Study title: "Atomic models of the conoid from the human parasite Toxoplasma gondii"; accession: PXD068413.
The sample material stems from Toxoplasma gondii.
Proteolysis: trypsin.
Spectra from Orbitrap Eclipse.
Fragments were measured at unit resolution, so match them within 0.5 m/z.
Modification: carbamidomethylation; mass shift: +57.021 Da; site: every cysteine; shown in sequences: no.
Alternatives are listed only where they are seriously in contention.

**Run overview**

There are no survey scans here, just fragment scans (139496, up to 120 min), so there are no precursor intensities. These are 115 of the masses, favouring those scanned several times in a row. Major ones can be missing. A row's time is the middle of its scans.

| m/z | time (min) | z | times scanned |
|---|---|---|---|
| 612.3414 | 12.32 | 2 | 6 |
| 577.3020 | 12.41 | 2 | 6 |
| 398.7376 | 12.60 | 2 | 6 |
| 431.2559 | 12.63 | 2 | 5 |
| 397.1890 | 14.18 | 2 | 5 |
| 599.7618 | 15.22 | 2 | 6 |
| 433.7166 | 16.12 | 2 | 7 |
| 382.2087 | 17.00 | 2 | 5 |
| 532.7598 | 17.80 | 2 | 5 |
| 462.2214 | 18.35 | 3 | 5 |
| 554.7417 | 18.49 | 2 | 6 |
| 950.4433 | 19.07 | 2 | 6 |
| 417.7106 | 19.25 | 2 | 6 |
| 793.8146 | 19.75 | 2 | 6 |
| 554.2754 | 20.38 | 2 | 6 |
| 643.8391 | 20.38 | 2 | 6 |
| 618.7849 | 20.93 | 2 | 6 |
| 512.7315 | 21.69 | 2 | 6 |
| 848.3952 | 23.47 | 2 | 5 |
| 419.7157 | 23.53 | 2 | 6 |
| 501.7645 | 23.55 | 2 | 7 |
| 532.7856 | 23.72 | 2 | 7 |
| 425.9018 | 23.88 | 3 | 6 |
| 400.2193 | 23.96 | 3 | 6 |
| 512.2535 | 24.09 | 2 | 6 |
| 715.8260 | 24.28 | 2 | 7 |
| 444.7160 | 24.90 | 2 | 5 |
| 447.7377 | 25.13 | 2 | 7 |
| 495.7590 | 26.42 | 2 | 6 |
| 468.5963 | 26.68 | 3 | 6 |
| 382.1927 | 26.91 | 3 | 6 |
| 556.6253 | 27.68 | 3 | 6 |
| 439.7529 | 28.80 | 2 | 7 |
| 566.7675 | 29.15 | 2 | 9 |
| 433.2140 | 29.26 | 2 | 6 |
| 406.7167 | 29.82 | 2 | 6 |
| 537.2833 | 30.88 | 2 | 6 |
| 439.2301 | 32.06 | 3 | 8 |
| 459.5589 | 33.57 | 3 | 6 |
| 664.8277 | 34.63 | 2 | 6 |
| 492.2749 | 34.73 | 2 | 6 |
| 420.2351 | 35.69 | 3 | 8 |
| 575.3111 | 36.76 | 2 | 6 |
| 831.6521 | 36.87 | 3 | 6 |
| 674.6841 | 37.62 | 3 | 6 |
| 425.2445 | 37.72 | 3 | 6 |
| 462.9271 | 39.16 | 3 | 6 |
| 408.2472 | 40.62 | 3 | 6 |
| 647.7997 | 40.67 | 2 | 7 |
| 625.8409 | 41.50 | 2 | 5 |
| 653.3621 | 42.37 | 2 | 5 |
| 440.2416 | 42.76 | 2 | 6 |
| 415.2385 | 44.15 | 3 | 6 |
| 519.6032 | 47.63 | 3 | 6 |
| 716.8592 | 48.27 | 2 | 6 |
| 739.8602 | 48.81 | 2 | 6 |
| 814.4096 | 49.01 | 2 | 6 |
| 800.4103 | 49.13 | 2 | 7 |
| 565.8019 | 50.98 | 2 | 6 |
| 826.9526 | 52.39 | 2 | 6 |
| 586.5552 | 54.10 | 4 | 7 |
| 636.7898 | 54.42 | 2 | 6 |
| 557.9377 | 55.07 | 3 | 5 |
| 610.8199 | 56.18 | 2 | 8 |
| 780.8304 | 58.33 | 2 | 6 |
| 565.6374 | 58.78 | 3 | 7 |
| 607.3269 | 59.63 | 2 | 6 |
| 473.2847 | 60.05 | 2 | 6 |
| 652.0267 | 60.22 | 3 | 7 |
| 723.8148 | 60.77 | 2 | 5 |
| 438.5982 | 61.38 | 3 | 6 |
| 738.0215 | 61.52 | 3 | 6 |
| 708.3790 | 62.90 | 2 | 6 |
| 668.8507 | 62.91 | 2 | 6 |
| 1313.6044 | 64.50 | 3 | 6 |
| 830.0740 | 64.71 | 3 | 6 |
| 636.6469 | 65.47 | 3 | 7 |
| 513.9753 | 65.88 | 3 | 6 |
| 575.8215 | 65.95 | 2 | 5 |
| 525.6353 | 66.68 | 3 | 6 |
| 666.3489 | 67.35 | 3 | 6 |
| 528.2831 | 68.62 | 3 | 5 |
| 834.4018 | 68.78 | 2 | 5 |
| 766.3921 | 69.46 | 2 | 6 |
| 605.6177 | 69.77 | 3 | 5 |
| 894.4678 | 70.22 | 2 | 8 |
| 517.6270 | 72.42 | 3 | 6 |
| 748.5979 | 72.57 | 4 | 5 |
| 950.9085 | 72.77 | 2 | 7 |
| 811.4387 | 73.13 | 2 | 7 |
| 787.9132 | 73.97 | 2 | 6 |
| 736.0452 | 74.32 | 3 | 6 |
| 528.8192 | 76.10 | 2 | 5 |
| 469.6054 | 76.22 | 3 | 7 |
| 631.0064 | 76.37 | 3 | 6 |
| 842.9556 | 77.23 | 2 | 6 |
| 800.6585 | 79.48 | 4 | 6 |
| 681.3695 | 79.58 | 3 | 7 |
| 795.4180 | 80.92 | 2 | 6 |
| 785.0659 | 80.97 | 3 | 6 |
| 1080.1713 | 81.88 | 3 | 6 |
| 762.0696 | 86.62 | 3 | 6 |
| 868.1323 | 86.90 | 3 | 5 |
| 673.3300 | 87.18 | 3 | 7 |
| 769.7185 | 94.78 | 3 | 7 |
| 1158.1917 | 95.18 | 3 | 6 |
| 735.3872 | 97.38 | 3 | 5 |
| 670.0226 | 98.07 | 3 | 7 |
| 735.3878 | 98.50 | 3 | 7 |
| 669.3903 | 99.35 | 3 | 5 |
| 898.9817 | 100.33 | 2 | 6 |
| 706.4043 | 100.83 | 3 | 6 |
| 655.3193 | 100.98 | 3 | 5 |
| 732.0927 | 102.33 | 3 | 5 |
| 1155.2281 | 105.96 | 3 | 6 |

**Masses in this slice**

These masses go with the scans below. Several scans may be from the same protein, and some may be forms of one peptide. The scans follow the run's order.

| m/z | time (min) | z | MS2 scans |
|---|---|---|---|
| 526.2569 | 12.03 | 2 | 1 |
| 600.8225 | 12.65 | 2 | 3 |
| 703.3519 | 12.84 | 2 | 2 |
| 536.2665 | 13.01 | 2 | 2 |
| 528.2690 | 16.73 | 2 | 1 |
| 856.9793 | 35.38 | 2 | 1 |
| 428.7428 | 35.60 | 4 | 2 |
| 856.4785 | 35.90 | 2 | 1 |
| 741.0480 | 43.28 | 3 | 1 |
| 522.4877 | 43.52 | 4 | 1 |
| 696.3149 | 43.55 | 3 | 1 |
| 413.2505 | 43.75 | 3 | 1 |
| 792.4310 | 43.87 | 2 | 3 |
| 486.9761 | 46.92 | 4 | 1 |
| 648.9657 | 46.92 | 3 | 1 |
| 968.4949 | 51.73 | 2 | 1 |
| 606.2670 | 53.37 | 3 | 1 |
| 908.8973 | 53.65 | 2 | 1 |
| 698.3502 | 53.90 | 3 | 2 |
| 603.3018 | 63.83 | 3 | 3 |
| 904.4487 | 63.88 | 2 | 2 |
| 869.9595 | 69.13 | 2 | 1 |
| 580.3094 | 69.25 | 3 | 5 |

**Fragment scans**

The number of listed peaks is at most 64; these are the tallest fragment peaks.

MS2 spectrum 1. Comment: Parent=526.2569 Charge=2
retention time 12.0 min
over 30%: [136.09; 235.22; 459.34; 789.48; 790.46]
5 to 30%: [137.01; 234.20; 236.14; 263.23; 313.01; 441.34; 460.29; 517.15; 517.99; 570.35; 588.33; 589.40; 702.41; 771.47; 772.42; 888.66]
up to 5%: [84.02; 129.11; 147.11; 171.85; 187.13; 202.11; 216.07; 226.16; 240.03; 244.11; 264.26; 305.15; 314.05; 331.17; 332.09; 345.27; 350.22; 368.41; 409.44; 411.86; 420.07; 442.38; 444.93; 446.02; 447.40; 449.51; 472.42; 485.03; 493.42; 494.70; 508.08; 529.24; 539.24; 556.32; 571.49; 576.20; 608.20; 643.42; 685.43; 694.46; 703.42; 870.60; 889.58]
Sequences that fit:
- YVSNEPGASK [0.99]
Source protein: NADH:ubiquinone reductase (non-electrogenic) (TGME49_288830, S8EWS1)
Ions assigned: 129.11 y1-H2O, 147.11 y1, 234.20 y2, 235.22 a2, 263.23 b2, 305.15 y3, 345.27 y4-NH3, 350.22 b3, 441.34 y5-H2O, 459.34 y5, 460.29 y5 iso1, 570.35 y6-H2O, 571.49 y6-H2O iso1, 588.33 y6, 685.43 y7-NH3, 702.41 y7, 703.42 y7 iso1, 771.47 y8-H2O, 772.42 y8-NH3, 789.48 y8, 790.46 y8 iso1

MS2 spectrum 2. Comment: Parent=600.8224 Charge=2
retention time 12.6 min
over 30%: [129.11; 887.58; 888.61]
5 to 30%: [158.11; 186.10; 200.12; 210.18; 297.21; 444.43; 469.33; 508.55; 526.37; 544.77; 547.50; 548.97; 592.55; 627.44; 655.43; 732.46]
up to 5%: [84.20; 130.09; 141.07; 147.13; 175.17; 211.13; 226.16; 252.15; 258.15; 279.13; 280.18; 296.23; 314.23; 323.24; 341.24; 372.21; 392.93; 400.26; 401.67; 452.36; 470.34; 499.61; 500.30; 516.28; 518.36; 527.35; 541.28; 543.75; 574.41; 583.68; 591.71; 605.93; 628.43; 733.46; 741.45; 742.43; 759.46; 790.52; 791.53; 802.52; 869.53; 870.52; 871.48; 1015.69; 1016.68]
Sequences that fit:
- NAKPYTGPPQK [0.99]
Source protein: NADH:ubiquinone reductase (non-electrogenic) (TGME49_288830, S8EWS1)
Ions assigned: 129.11 y1-H2O, 147.13 y1, 158.11 a2, 186.10 b2, 296.23 b3-H2O, 297.21 b3-NH3, 314.23 b3, 372.21 y3, 444.43 y8 2+, 469.33 y4, 470.34 y4 iso1, 508.55 y9 2+, 526.37 y5, 527.35 y5 iso1, 574.41 b5, 627.44 y6, 628.43 y6 iso1, 732.46 b7, 733.46 b7 iso1, 790.52 y7, 791.53 y7 iso1, 869.53 y8-H2O, 887.58 y8, 888.61 y8 iso1, 1015.69 y9, 1016.68 y9 iso1

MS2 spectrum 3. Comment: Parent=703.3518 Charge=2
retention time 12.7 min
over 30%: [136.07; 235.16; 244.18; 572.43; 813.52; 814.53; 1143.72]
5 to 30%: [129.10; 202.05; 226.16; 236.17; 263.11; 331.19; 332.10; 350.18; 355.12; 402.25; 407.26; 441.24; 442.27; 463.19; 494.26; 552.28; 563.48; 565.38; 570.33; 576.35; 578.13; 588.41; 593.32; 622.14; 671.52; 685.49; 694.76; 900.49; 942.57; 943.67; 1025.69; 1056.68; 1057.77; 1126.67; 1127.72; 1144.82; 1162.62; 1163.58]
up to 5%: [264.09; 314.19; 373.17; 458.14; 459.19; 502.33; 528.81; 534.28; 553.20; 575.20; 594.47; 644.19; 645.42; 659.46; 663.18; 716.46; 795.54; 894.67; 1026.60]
Against scan 1, this peptide measures about 354.19 Da heavier. Recurring here: scan 1's b2 and b3. Shifted by that mass: scan 1's y2 to 588.41 (y5 here), y3 to 659.46 (y6 here), y5 to 813.52 (y8 here), y6 to 942.57 (y9 here), y7 to 1056.68 (y10 here).
Sequences that fit:
- YVSNEPGASKEPK [0.99]
Source protein: NADH:ubiquinone reductase (non-electrogenic) (TGME49_288830, S8EWS1)
Ions assigned: 129.10 y1-H2O, 226.16 y2-H2O, 235.16 a2, 244.18 y2, 263.11 b2, 350.18 b3, 373.17 y3, 407.26 y8 2+, 528.81 y10 2+, 563.48 y11-H2O 2+, 565.38 a5, 570.33 y5-H2O, 572.43 y11 2+, 576.35 b5-NH3, 588.41 y5, 593.32 b5, 594.47 b5 iso1, 622.14 y12 2+, 659.46 y6, 716.46 y7, 795.54 y8-H2O, 813.52 y8, 814.53 y8 iso1, 942.57 y9, 943.67 y9 iso1, 1056.68 y10, 1057.77 y10 iso1, 1126.67 y11-NH3, 1127.72 y11-NH3 iso1, 1143.72 y11, 1144.82 y11 iso1, 1162.62 b11, 1163.58 b11 iso1

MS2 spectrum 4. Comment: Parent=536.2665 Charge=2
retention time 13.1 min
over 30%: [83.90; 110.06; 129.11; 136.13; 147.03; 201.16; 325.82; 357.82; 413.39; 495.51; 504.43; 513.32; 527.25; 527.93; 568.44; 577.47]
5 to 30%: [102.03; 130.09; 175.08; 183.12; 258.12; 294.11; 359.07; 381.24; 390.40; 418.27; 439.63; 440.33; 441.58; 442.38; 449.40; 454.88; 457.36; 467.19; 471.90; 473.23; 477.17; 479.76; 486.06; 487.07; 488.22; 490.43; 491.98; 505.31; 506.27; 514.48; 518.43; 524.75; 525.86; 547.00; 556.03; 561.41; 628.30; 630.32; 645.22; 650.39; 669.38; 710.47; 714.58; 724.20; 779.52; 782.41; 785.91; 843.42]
Sequences that fit:
- EVEHAM(+15.99)AIR [0.99]
Source protein: NADH:ubiquinone reductase (non-electrogenic) (TGME49_288830, S8EWS1)
Ions assigned: 110.06 immonium H, 175.08 y1, 201.16 a2, 357.82 y6 2+, 471.90 y8 2+, 495.51 b4, 506.27 y4, 527.25 prec-H2O 2+, 577.47 y5, 714.58 y6, 843.42 y7

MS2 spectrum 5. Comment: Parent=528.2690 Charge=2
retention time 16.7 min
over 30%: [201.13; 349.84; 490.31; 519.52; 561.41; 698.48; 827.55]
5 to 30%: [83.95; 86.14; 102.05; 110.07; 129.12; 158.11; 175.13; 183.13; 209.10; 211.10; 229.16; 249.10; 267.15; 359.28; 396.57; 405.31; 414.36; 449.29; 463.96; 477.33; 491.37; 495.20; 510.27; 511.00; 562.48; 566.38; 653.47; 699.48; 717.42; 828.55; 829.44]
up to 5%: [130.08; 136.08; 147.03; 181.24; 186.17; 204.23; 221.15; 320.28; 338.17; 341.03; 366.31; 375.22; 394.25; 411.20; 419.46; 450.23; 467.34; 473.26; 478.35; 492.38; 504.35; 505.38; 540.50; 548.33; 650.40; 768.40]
Compared with scan 4, this peptide measures about 15.99 Da lighter. Shared peaks include that scan's b4 and y1. Shifted by that mass, divided by the ion's charge: scan 4's y4 to 490.31, y5 to 561.41, y6 to 698.48, y6 2+ to 349.84, y7 to 827.55.
Sequences that fit:
- EVEHAMAIR [0.99]
Source protein: NADH:ubiquinone reductase (non-electrogenic) (TGME49_288830, S8EWS1)
Ions assigned: 86.14 immonium L/I, 102.05 a1, 110.07 immonium H, 158.11 y1-NH3, 175.13 y1, 201.13 a2, 211.10 b2-H2O, 229.16 b2, 349.84 y6 2+, 359.28 y3, 405.31 y7-H2O 2+, 414.36 y7 2+, 463.96 y8 2+, 473.26 y4-NH3, 477.33 b4-H2O, 478.35 b4-H2O iso1, 490.31 y4, 491.37 y4 iso1, 495.20 b4, 519.52 prec-H2O 2+, 548.33 b5-H2O, 561.41 y5, 562.48 y5 iso1, 566.38 b5, 698.48 y6, 699.48 y6 iso1, 768.40 b7, 827.55 y7, 828.55 y7 iso1

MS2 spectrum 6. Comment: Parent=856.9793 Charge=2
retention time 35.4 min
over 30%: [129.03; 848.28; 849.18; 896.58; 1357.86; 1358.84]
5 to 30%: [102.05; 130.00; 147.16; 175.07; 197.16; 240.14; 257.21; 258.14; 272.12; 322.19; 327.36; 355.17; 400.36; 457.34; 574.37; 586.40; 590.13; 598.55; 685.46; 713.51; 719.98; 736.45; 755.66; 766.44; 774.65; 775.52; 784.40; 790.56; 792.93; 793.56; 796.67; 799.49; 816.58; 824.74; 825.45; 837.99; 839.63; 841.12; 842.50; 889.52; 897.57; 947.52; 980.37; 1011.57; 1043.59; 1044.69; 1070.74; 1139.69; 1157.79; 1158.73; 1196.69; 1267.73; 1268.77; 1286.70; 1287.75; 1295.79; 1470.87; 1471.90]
Sequences that fit:
- KIIAENFPNVEGKPR selected as M+1 [0.98]
Source protein: NADH:ubiquinone reductase (non-electrogenic) (TGME49_288830, S8EWS1)
Ions assigned: 175.07 y1, 272.12 y2, 327.36 a3, 400.36 y3, 457.34 y4, 586.40 y5, 685.46 y6, 799.49 y7, 816.58 b7, 896.58 y8, 897.57 y8 iso1, 1043.59 y9, 1044.69 y9 iso1, 1139.69 y10-H2O, 1157.79 y10, 1158.73 y10 iso1, 1286.70 y11, 1287.75 y11 iso1, 1295.79 b12-NH3, 1357.86 y12, 1358.84 y12 iso1, 1470.87 y13, 1471.90 y13 iso1

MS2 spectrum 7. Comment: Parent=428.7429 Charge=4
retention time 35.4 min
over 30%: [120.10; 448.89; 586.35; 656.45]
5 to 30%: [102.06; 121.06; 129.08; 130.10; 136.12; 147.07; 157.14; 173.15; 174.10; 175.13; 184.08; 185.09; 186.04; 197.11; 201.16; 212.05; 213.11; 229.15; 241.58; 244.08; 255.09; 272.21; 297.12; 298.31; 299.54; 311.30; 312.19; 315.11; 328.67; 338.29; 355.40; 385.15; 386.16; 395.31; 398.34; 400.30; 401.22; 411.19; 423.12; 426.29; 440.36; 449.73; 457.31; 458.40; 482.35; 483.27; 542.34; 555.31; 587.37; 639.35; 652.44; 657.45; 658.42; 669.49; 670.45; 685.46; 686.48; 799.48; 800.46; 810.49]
Sequences that fit:
- KIIAENFPNVEGKPR [0.99]
Source protein: NADH:ubiquinone reductase (non-electrogenic) (TGME49_288830, S8EWS1)
Ions assigned: 120.10 immonium F, 157.14 y1-H2O, 175.13 y1, 229.15 y4 2+, 272.21 y2, 338.29 b3-NH3, 355.40 b3, 398.34 a4, 400.30 y3, 401.22 y3 iso1, 426.29 b4, 448.89 y8 2+, 457.31 y4, 586.35 y5, 587.37 y5 iso1, 652.44 b6-NH3, 669.49 b6, 685.46 y6, 686.48 y6 iso1, 799.48 y7, 800.46 y7 iso1

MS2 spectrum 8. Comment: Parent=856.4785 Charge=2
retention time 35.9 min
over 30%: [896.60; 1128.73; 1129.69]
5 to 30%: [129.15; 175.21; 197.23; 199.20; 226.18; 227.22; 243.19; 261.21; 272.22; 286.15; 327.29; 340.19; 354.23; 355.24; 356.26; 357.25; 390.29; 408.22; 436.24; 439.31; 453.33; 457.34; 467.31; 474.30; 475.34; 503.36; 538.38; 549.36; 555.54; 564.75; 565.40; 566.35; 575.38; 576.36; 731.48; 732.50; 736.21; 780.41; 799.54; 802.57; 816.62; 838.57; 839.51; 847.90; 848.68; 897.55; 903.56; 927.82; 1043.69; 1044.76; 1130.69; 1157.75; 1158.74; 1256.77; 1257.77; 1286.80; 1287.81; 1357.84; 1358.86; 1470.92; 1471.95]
The same neutral mass as scan 7, at another charge. Shared peaks include scan 7's y1, y2 and y4.
Sequences that fit:
- KIIAENFPNVEGKPR [0.99]
Source protein: NADH:ubiquinone reductase (non-electrogenic) (TGME49_288830, S8EWS1)
Ions assigned: 175.21 y1, 272.22 y2, 439.31 y4-H2O, 457.34 y4, 538.38 b5-NH3, 555.54 b5, 736.21 y13 2+, 816.62 b7, 847.90 prec-H2O 2+, 896.60 y8, 897.55 y8 iso1, 1043.69 y9, 1044.76 y9 iso1, 1157.75 y10, 1158.74 y10 iso1, 1286.80 y11, 1287.81 y11 iso1, 1357.84 y12, 1358.86 y12 iso1, 1470.92 y13, 1471.95 y13 iso1

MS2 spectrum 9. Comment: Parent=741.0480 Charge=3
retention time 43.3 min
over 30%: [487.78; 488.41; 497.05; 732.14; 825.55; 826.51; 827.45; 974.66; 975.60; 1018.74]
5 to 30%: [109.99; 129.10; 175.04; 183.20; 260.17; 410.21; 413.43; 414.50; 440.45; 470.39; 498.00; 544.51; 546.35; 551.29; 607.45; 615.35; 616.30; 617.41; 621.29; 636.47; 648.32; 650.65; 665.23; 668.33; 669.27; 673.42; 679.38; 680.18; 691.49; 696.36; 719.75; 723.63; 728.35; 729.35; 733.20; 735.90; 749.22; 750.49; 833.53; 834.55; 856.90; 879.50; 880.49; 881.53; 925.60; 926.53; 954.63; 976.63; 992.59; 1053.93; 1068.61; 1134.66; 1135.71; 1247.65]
Sequences that fit:
- KVM(+15.99)NNFELAALPQTSEKER [0.90]
Source protein: NADH:ubiquinone reductase (non-electrogenic) (TGME49_288830, S8EWS1)
Ions assigned: 175.04 y1, 440.45 b7 2+, 487.78 y8 2+, 497.05 b8 2+, 544.51 y9 2+, 615.35 y11 2+ or b11-H2O 2+, 648.32 y5, 750.49 b6, 879.50 b7, 880.49 b7 iso1, 974.66 y8, 975.60 y8 iso1, 992.59 b8, 1134.66 b10, 1135.71 b10 iso1, 1247.65 b11

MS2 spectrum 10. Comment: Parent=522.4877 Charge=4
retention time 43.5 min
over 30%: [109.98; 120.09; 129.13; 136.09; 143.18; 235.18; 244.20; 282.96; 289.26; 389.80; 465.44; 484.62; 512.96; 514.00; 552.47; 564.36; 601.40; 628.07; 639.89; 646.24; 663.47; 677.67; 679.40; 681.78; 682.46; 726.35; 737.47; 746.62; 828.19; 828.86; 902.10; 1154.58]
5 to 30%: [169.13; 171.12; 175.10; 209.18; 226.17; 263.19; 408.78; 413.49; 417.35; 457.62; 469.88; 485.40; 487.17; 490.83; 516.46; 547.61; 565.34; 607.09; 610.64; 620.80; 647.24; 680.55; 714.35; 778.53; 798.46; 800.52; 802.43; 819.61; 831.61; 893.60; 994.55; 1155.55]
Sequences that fit:
- VADFYEAHCTDVDFKNR [0.99]
Source protein: NADH:ubiquinone reductase (non-electrogenic) (TGME49_288830, S8EWS1)
Ions assigned: 109.98 immonium H, 120.09 immonium F, 136.09 immonium Y, 143.18 a2, 171.12 b2, 175.10 y1, 209.18 y3 2+, 282.96 y4 2+, 289.26 y2, 417.35 y3, 547.61 b9 2+, 552.47 y13 3+, 564.36 y4, 565.34 y4 iso1, 601.40 y14 3+, 639.89 y15 3+, 646.24 y10 2+, 663.47 y16 3+, 679.40 y5, 680.55 y5 iso1, 681.78 y11 2+, 746.62 y12 2+, 778.53 y6, 828.19 y13 2+, 893.60 y7, 994.55 y8 or y16 2+, 1154.58 y9, 1155.55 y9 iso1

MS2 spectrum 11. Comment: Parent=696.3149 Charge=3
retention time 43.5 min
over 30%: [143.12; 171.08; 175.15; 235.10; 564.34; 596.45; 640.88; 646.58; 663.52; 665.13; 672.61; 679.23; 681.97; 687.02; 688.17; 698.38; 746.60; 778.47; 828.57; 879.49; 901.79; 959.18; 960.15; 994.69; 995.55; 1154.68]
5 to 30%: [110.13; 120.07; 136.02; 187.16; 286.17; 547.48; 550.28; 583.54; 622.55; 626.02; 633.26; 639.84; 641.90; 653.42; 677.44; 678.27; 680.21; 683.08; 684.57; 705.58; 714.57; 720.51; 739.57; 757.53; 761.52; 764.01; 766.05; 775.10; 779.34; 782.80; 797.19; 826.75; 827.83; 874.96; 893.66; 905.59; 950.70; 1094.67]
Same neutral mass as scan 10, in a different charge state and at about the same time. Recurring here: scan 10's y6, y7, y9, y10 2+, y11 2+, y12 2+, y15 3+ and y16 3+.
Sequences that fit:
- VADFYEAHCTDVDFKNR [0.99]
Source protein: NADH:ubiquinone reductase (non-electrogenic) (TGME49_288830, S8EWS1)
Ions assigned: 110.13 immonium H, 120.07 immonium F, 136.02 immonium Y, 143.12 a2, 171.08 b2, 175.15 y1, 286.17 b3, 547.48 b9 2+, 564.34 y4, 596.45 b5, 639.84 y15 3+, 646.58 y10 2+, 663.52 y16 3+, 679.23 y5, 681.97 y11 2+, 746.60 y12 2+, 761.52 y6-NH3, 778.47 y6, 779.34 y6 iso1, 893.66 y7, 901.79 y14 2+, 959.18 y15 2+, 994.69 y16 2+ or y8, 1154.68 y9

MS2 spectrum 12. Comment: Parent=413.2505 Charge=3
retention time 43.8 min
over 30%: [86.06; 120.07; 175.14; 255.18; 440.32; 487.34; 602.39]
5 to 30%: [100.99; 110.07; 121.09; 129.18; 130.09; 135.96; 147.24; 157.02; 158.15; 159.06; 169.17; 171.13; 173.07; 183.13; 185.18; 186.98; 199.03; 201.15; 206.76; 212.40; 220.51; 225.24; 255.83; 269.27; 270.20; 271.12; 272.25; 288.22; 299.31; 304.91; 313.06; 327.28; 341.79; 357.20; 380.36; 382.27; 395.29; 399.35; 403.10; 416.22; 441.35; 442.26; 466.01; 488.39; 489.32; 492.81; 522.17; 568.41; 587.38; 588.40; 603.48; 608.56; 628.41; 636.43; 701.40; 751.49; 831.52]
Sequences that fit:
- LRGLPVDAQLR [0.99]
Source protein: NADH:ubiquinone reductase (non-electrogenic) (TGME49_288830, S8EWS1)
Ions assigned: 86.06 immonium L/I, 158.15 y1-NH3, 175.14 y1, 269.27 b5 2+, 288.22 y2, 299.31 a3, 327.28 b3, 416.22 y3, 440.32 b4, 441.35 b4 iso1, 487.34 y4, 602.39 y5, 603.48 y5 iso1, 636.43 b6, 701.40 y6, 751.49 b7

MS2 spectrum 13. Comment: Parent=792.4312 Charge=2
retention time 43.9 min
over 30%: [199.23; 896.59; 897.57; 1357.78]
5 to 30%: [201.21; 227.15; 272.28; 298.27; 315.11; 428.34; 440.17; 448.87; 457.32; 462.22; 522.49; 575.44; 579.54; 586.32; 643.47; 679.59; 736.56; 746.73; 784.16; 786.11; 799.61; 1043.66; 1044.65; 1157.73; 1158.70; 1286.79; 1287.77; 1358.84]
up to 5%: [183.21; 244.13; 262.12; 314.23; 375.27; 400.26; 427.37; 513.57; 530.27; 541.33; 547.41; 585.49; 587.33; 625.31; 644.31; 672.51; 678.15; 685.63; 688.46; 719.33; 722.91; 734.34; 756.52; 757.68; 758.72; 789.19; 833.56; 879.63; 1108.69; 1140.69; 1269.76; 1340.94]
Compared with scan 8, the neutral mass is about 128.09 Da lighter. Recurring here: that scan's y2, y4, y8, y9, y10, y11 and y12. Moved by the same mass: scan 8's b5 to 427.37 (b4 here), b7 to 688.46 (b6 here).
Sequences that fit:
- IIAENFPNVEGKPR [0.99]
Source protein: NADH:ubiquinone reductase (non-electrogenic) (TGME49_288830, S8EWS1)
Ions assigned: 199.23 a2, 227.15 b2, 272.28 y2, 298.27 b3, 427.37 b4, 448.87 y8 2+, 457.32 y4, 522.49 y9 2+, 541.33 b5, 579.54 y10 2+, 586.32 y5, 587.33 y5 iso1, 679.59 y12 2+, 685.63 y6, 688.46 b6, 799.61 y7, 879.63 y8-NH3, 896.59 y8, 897.57 y8 iso1, 1043.66 y9, 1044.65 y9 iso1, 1140.69 y10-NH3, 1157.73 y10, 1158.70 y10 iso1, 1269.76 y11-NH3, 1286.79 y11, 1287.77 y11 iso1, 1357.78 y12, 1358.84 y12 iso1

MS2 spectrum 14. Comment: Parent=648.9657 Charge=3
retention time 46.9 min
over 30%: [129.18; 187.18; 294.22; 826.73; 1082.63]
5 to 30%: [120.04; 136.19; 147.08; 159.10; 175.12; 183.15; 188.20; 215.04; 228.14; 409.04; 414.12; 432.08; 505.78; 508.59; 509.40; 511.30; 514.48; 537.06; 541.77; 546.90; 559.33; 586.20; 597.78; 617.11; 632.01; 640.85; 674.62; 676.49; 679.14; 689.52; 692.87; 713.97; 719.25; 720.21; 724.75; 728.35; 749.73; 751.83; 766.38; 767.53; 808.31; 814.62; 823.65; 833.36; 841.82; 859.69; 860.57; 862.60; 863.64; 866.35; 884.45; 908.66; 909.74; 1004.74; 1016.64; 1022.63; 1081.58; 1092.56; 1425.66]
Sequences that fit:
- KVADFYEAHCTDVDFK [0.99]
Source protein: NADH:ubiquinone reductase (non-electrogenic) (TGME49_288830, S8EWS1)
Ions assigned: 120.04 immonium F, 129.18 y1-H2O, 136.19 immonium Y, 147.08 y1, 228.14 b2, 294.22 y2, 409.04 y3, 414.12 b4, 511.30 y8 2+ or y12 3+, 546.90 y9 2+, 692.87 y11 2+, 719.25 b12 2+, 766.38 y12 2+, 826.73 b14 2+, 859.69 y14 2+, 866.35 y7-H2O, 884.45 y7, 1092.56 y9

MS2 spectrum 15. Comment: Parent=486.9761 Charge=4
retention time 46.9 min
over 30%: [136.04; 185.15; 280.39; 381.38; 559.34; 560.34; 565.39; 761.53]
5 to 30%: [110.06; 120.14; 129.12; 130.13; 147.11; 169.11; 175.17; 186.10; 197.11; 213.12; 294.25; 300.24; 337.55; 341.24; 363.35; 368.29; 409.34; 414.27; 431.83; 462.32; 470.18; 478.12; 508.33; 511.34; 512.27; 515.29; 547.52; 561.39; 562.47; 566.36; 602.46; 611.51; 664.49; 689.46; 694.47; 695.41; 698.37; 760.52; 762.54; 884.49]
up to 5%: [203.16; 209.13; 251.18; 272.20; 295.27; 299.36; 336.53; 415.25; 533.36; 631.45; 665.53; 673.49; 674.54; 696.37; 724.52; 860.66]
The same neutral mass as scan 14, at another charge and at about the same time. The peaks in common include scan 14's b4, y1, y2, y3 and y7.
Sequences that fit:
- KVADFYEAHCTDVDFK [0.99]
Source protein: NADH:ubiquinone reductase (non-electrogenic) (TGME49_288830, S8EWS1)
Ions assigned: 110.06 immonium H, 120.14 immonium F, 129.12 y1-H2O, 136.04 immonium Y, 147.11 y1, 294.25 y2, 299.36 b3, 409.34 y3, 414.27 b4, 415.25 b4 iso1, 508.33 y4, 611.51 y10 2+ or b10 2+, 884.49 y7

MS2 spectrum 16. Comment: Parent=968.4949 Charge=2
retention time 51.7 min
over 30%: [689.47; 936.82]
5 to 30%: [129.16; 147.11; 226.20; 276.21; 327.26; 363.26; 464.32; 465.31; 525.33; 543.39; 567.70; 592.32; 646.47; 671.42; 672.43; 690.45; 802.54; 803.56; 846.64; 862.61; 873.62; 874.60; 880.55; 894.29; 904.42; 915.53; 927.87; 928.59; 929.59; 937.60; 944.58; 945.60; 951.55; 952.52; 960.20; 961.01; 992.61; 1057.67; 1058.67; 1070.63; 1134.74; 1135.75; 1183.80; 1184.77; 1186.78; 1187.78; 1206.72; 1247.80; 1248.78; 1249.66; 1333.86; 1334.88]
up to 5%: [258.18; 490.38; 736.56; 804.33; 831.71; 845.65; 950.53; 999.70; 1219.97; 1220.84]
Against scan 9, the neutral mass is about 285.15 Da lighter. Recurring here: scan 9's b8, b10 and b11. Moved by the same mass: scan 9's y5 to 363.26 (y3 here), y8 to 689.47 (y6 here).
Sequences that fit:
- KVM(+15.99)NNFELAALPQTSEK [0.99]
Source protein: NADH:ubiquinone reductase (non-electrogenic) (TGME49_288830, S8EWS1)
Ions assigned: 129.16 y1-H2O, 147.11 y1, 258.18 y2-H2O, 276.21 y2, 363.26 y3, 464.32 y4, 465.31 y4 iso1, 592.32 y5, 671.42 y6-H2O, 689.47 y6, 690.45 y6 iso1, 802.54 y7, 803.56 y7 iso1, 862.61 b7-NH3, 873.62 y8, 874.60 y8 iso1, 944.58 y9, 992.61 b8, 1057.67 y10, 1058.67 y10 iso1, 1134.74 b10, 1135.75 b10 iso1, 1186.78 y11, 1247.80 b11, 1248.78 b11 iso1, 1333.86 y12, 1334.88 y12 iso1

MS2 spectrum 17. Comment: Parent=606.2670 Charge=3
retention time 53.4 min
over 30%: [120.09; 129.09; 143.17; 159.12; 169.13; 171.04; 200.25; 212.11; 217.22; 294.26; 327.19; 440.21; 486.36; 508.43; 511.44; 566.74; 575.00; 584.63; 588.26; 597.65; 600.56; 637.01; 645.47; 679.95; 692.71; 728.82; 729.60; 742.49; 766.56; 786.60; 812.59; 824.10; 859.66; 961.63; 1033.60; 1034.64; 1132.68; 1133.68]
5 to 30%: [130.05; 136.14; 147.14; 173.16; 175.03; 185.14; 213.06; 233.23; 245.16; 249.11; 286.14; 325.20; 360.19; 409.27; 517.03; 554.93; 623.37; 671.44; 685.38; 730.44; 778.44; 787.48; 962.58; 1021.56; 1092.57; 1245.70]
Against scan 14, this peptide measures about 128.10 Da lighter. Shared peaks include that scan's y1, y2, y3, y9, y11 2+, y12 2+ and y14 2+. Shifted by that mass: that scan's b4 to 286.14 (b3 here).
Sequences that fit:
- VADFYEAHCTDVDFK [0.99]
Source protein: NADH:ubiquinone reductase (non-electrogenic) (TGME49_288830, S8EWS1)
Ions assigned: 120.09 immonium F, 129.09 y1-H2O, 136.14 immonium Y, 143.17 a2, 147.14 y1, 171.04 b2, 286.14 b3, 294.26 y2, 409.27 y3, 508.43 y4, 511.44 y8 2+ or y12 3+, 597.65 b10 2+, 600.56 prec-H2O 3+, 623.37 y5, 692.71 y11 2+, 766.56 y12 2+, 778.44 b7-H2O, 824.10 y13 2+, 859.66 y14 2+, 1021.56 y8, 1092.57 y9

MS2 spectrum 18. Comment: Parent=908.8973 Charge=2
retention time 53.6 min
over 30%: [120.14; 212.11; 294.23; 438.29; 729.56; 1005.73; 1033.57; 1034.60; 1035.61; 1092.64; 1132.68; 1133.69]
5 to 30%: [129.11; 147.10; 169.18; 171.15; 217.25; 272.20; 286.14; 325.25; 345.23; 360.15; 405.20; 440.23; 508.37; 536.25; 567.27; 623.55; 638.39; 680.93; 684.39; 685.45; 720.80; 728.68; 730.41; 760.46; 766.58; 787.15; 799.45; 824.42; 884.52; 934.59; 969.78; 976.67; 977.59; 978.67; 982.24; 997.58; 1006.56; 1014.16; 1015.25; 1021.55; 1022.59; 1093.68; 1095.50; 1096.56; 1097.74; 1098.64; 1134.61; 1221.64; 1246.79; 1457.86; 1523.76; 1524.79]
The same neutral mass as scan 17, in a different charge state and at about the same time. Shared peaks include scan 17's b3, y1, y2, y4, y5, y8, y9 and y12 2+.
Sequences that fit:
- VADFYEAHCTDVDFK [0.99]
Source protein: NADH:ubiquinone reductase (non-electrogenic) (TGME49_288830, S8EWS1)
Ions assigned: 120.14 immonium F, 129.11 y1-H2O, 147.10 y1, 171.15 b2, 286.14 b3, 294.23 y2, 405.20 a4, 508.37 y4, 623.55 y5, 766.58 y12 2+, 884.52 y7, 1021.55 y8, 1022.59 y8 iso1, 1092.64 y9, 1221.64 y10, 1523.76 b13, 1524.79 b13 iso1

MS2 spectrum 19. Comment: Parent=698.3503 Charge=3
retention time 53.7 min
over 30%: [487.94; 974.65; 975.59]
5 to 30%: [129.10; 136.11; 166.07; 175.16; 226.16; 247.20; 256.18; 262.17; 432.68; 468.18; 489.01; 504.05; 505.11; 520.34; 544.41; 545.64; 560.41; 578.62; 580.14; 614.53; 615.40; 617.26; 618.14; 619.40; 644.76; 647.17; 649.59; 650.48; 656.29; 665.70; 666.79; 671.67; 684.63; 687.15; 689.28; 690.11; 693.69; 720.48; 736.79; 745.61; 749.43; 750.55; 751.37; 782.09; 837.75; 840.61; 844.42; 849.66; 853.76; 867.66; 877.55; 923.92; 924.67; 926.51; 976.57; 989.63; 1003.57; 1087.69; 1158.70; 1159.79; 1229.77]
Against scan 9, this peptide measures about 128.09 Da lighter. Recurring here: scan 9's y1, y8, y8 2+ and y9 2+. Shifted by that mass: that scan's b7 to 751.37 (b6 here).
Sequences that fit:
- VM(+15.99)NNFELAALPQTSEKER [0.99]
Source protein: NADH:ubiquinone reductase (non-electrogenic) (TGME49_288830, S8EWS1)
Ions assigned: 175.16 y1, 247.20 b2, 487.94 y8 2+, 504.05 b9 2+, 544.41 y9 2+, 560.41 b10 2+, 578.62 y15 3+, 580.14 y10 2+, 615.40 y11 2+, 665.70 y17 3+, 736.79 y13 2+, 749.43 y6, 750.55 y6 iso1, 751.37 b6, 877.55 y7, 923.92 y16 2+, 974.65 y8, 975.59 y8 iso1, 1087.69 y9, 1158.70 y10, 1229.77 y11

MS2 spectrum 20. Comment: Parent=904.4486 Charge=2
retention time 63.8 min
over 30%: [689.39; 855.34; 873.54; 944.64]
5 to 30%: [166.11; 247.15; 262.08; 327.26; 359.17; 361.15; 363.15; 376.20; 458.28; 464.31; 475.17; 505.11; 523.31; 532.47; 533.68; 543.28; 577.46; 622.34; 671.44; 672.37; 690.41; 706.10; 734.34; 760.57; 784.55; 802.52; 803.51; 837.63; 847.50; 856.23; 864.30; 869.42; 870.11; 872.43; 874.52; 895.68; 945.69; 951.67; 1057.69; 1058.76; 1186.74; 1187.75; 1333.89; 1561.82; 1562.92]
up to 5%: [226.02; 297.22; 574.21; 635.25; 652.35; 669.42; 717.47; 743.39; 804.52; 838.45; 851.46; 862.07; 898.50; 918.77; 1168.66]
Compared with scan 16, the neutral mass is about 128.09 Da lighter. Shared peaks include that scan's y4, y6, y7, y8, y9, y10, y11 and y12.
Sequences that fit:
- VM(+15.99)NNFELAALPQTSEK [0.99]
Source protein: NADH:ubiquinone reductase (non-electrogenic) (TGME49_288830, S8EWS1)
Ions assigned: 247.15 b2, 361.15 b3, 363.15 y3, 458.28 b4-NH3, 464.31 y4, 475.17 b4, 622.34 b5, 671.44 y6-H2O, 689.39 y6, 690.41 y6 iso1, 734.34 b6-NH3, 784.55 y7-H2O, 802.52 y7, 803.51 y7 iso1, 847.50 b7-NH3, 855.34 y15 2+, 873.54 y8, 874.52 y8 iso1, 895.68 prec-H2O 2+, 944.64 y9, 945.69 y9 iso1, 1057.69 y10, 1058.76 y10 iso1, 1168.66 y11-H2O, 1186.74 y11, 1187.75 y11 iso1, 1333.89 y12, 1561.82 y14, 1562.92 y14 iso1

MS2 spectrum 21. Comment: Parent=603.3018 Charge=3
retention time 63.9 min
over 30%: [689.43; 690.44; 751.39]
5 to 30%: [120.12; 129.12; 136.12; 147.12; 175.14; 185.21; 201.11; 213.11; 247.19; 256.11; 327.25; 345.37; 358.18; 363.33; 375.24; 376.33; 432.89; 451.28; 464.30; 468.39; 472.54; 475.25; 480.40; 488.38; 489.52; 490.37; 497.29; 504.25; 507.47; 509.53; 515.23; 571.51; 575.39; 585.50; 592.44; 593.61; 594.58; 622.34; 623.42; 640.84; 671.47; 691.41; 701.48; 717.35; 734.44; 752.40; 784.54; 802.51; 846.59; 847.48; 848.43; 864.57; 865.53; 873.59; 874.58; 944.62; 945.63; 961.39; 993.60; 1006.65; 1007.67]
The same neutral mass as scan 20, at another charge and at about the same time. The peaks in common include that scan's b4, b5, y3, y4, y6, y7, y8 and y9.
Sequences that fit:
- VM(+15.99)NNFELAALPQTSEK [0.99]
Source protein: NADH:ubiquinone reductase (non-electrogenic) (TGME49_288830, S8EWS1)
Ions assigned: 120.12 immonium F, 129.12 y1-H2O, 147.12 y1, 247.19 b2, 345.37 y6 2+, 363.33 y3, 376.33 b6 2+, 432.89 b7 2+, 464.30 y4, 468.39 b8 2+, 475.25 b4, 575.39 y5-NH3, 592.44 y5, 622.34 b5, 671.47 y6-H2O, 689.43 y6, 690.44 y6 iso1, 734.44 b6-NH3, 751.39 b6, 752.40 b6 iso1, 784.54 y7-H2O, 802.51 y7, 847.48 b7-NH3, 864.57 b7, 865.53 b7 iso1, 873.59 y8, 874.58 y8 iso1, 944.62 y9, 945.63 y9 iso1, 1006.65 b9

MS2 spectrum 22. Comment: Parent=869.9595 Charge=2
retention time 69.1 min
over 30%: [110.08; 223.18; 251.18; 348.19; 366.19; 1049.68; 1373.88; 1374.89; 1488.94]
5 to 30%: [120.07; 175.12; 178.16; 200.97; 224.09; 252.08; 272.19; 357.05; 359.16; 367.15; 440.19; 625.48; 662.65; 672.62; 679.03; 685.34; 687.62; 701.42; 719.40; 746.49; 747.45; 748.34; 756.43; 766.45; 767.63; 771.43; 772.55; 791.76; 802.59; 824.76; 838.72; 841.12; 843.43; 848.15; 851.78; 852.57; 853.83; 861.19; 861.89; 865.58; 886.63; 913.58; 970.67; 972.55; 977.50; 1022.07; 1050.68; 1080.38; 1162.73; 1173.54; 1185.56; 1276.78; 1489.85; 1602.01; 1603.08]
Sequences that fit:
- HLDPNIYDVTVISPR [0.99]
Source protein: NADH:ubiquinone reductase (non-electrogenic) (TGME49_288830, S8EWS1)
Ions assigned: 175.12 y1, 223.18 a2, 251.18 b2, 272.19 y2, 348.19 b3-H2O, 359.16 y3, 366.19 b3, 367.15 b3 iso1, 662.65 a6, 687.62 y12 2+, 771.43 y7, 772.55 y7 iso1, 861.19 prec-H2O 2+, 886.63 y8, 1049.68 y9, 1162.73 y10, 1276.78 y11, 1373.88 y12, 1374.89 y12 iso1, 1488.94 y13, 1489.85 y13 iso1, 1602.01 y14, 1603.08 y14 iso1

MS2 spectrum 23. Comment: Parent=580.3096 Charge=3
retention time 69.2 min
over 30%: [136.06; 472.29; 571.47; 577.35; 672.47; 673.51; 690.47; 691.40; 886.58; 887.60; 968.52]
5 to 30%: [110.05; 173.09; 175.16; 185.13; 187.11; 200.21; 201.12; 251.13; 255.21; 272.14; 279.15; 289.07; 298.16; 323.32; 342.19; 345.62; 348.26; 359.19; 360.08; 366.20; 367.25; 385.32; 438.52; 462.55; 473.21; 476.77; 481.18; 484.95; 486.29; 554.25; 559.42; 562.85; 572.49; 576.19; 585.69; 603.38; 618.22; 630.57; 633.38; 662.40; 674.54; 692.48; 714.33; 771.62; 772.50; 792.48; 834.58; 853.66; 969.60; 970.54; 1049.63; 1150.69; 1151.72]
Same neutral mass as scan 22, in a different charge state and at about the same time. Recurring here: that scan's b2, b3, y1, y2, y3, y7, y8 and y9.
Sequences that fit:
- HLDPNIYDVTVISPR [0.99]
Source protein: NADH:ubiquinone reductase (non-electrogenic) (TGME49_288830, S8EWS1)
Ions assigned: 110.05 immonium H, 136.06 immonium Y, 175.16 y1, 251.13 b2, 255.21 y2-NH3, 272.14 y2, 348.26 b3-H2O, 359.19 y3, 360.08 y3 iso1, 366.20 b3, 367.25 b3 iso1, 472.29 y4, 473.21 y4 iso1, 484.95 b8 2+, 559.42 b5-H2O, 571.47 y5, 572.49 y5 iso1, 577.35 b5, 662.40 a6, 672.47 y6, 673.51 y6 iso1, 690.47 b6, 691.40 b6 iso1, 771.62 y7, 772.50 y7 iso1, 792.48 y14-H2O 2+, 886.58 y8, 968.52 b8, 969.60 b8 iso1, 1049.63 y9

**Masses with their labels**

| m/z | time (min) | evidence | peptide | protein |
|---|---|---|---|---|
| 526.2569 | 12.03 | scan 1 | YVSNEPGASK | NADH:ubiquinone reductase (non-electrogenic) (S8EWS1) |
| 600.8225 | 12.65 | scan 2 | NAKPYTGPPQK | NADH:ubiquinone reductase (non-electrogenic) (S8EWS1) |
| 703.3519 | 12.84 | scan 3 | YVSNEPGASKEPK | NADH:ubiquinone reductase (non-electrogenic) (S8EWS1) |
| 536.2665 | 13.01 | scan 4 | EVEHAM(+15.99)AIR | NADH:ubiquinone reductase (non-electrogenic) (S8EWS1) |
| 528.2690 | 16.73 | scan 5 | EVEHAMAIR | NADH:ubiquinone reductase (non-electrogenic) (S8EWS1) |
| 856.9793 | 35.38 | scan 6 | KIIAENFPNVEGKPR selected as M+1 | NADH:ubiquinone reductase (non-electrogenic) (S8EWS1) |
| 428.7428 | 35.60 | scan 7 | KIIAENFPNVEGKPR | NADH:ubiquinone reductase (non-electrogenic) (S8EWS1) |
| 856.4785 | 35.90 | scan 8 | KIIAENFPNVEGKPR | NADH:ubiquinone reductase (non-electrogenic) (S8EWS1) |
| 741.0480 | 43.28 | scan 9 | KVM(+15.99)NNFELAALPQTSEKER | NADH:ubiquinone reductase (non-electrogenic) (S8EWS1) |
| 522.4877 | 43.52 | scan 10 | VADFYEAHCTDVDFKNR | NADH:ubiquinone reductase (non-electrogenic) (S8EWS1) |
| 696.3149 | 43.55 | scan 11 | VADFYEAHCTDVDFKNR | NADH:ubiquinone reductase (non-electrogenic) (S8EWS1) |
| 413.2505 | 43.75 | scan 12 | LRGLPVDAQLR | NADH:ubiquinone reductase (non-electrogenic) (S8EWS1) |
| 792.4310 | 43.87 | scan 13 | IIAENFPNVEGKPR | NADH:ubiquinone reductase (non-electrogenic) (S8EWS1) |
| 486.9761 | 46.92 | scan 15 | KVADFYEAHCTDVDFK | NADH:ubiquinone reductase (non-electrogenic) (S8EWS1) |
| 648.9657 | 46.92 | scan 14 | KVADFYEAHCTDVDFK | NADH:ubiquinone reductase (non-electrogenic) (S8EWS1) |
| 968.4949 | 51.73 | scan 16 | KVM(+15.99)NNFELAALPQTSEK | NADH:ubiquinone reductase (non-electrogenic) (S8EWS1) |
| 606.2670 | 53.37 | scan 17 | VADFYEAHCTDVDFK | NADH:ubiquinone reductase (non-electrogenic) (S8EWS1) |
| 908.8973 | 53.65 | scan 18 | VADFYEAHCTDVDFK | NADH:ubiquinone reductase (non-electrogenic) (S8EWS1) |
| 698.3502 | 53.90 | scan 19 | VM(+15.99)NNFELAALPQTSEKER | NADH:ubiquinone reductase (non-electrogenic) (S8EWS1) |
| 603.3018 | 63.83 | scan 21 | VM(+15.99)NNFELAALPQTSEK | NADH:ubiquinone reductase (non-electrogenic) (S8EWS1) |
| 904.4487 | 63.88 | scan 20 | VM(+15.99)NNFELAALPQTSEK | NADH:ubiquinone reductase (non-electrogenic) (S8EWS1) |
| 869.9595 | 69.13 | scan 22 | HLDPNIYDVTVISPR | NADH:ubiquinone reductase (non-electrogenic) (S8EWS1) |
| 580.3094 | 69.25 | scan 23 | HLDPNIYDVTVISPR | NADH:ubiquinone reductase (non-electrogenic) (S8EWS1) |

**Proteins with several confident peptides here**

- Scans 1, 2, 3, 4, 5, 6, 7, 8, 9, 10, 11, 12, 13, 14, 15, 16, 17, 18, 19, 20, 21, 22 and 23: 15 peptides of NADH:ubiquinone reductase (non-electrogenic) (TGME49_288830, S8EWS1). These scans cover residues 143-153, 169-183, 219-236, 280-288, 290-308, 400-412 and 433-458 of its 657 residues.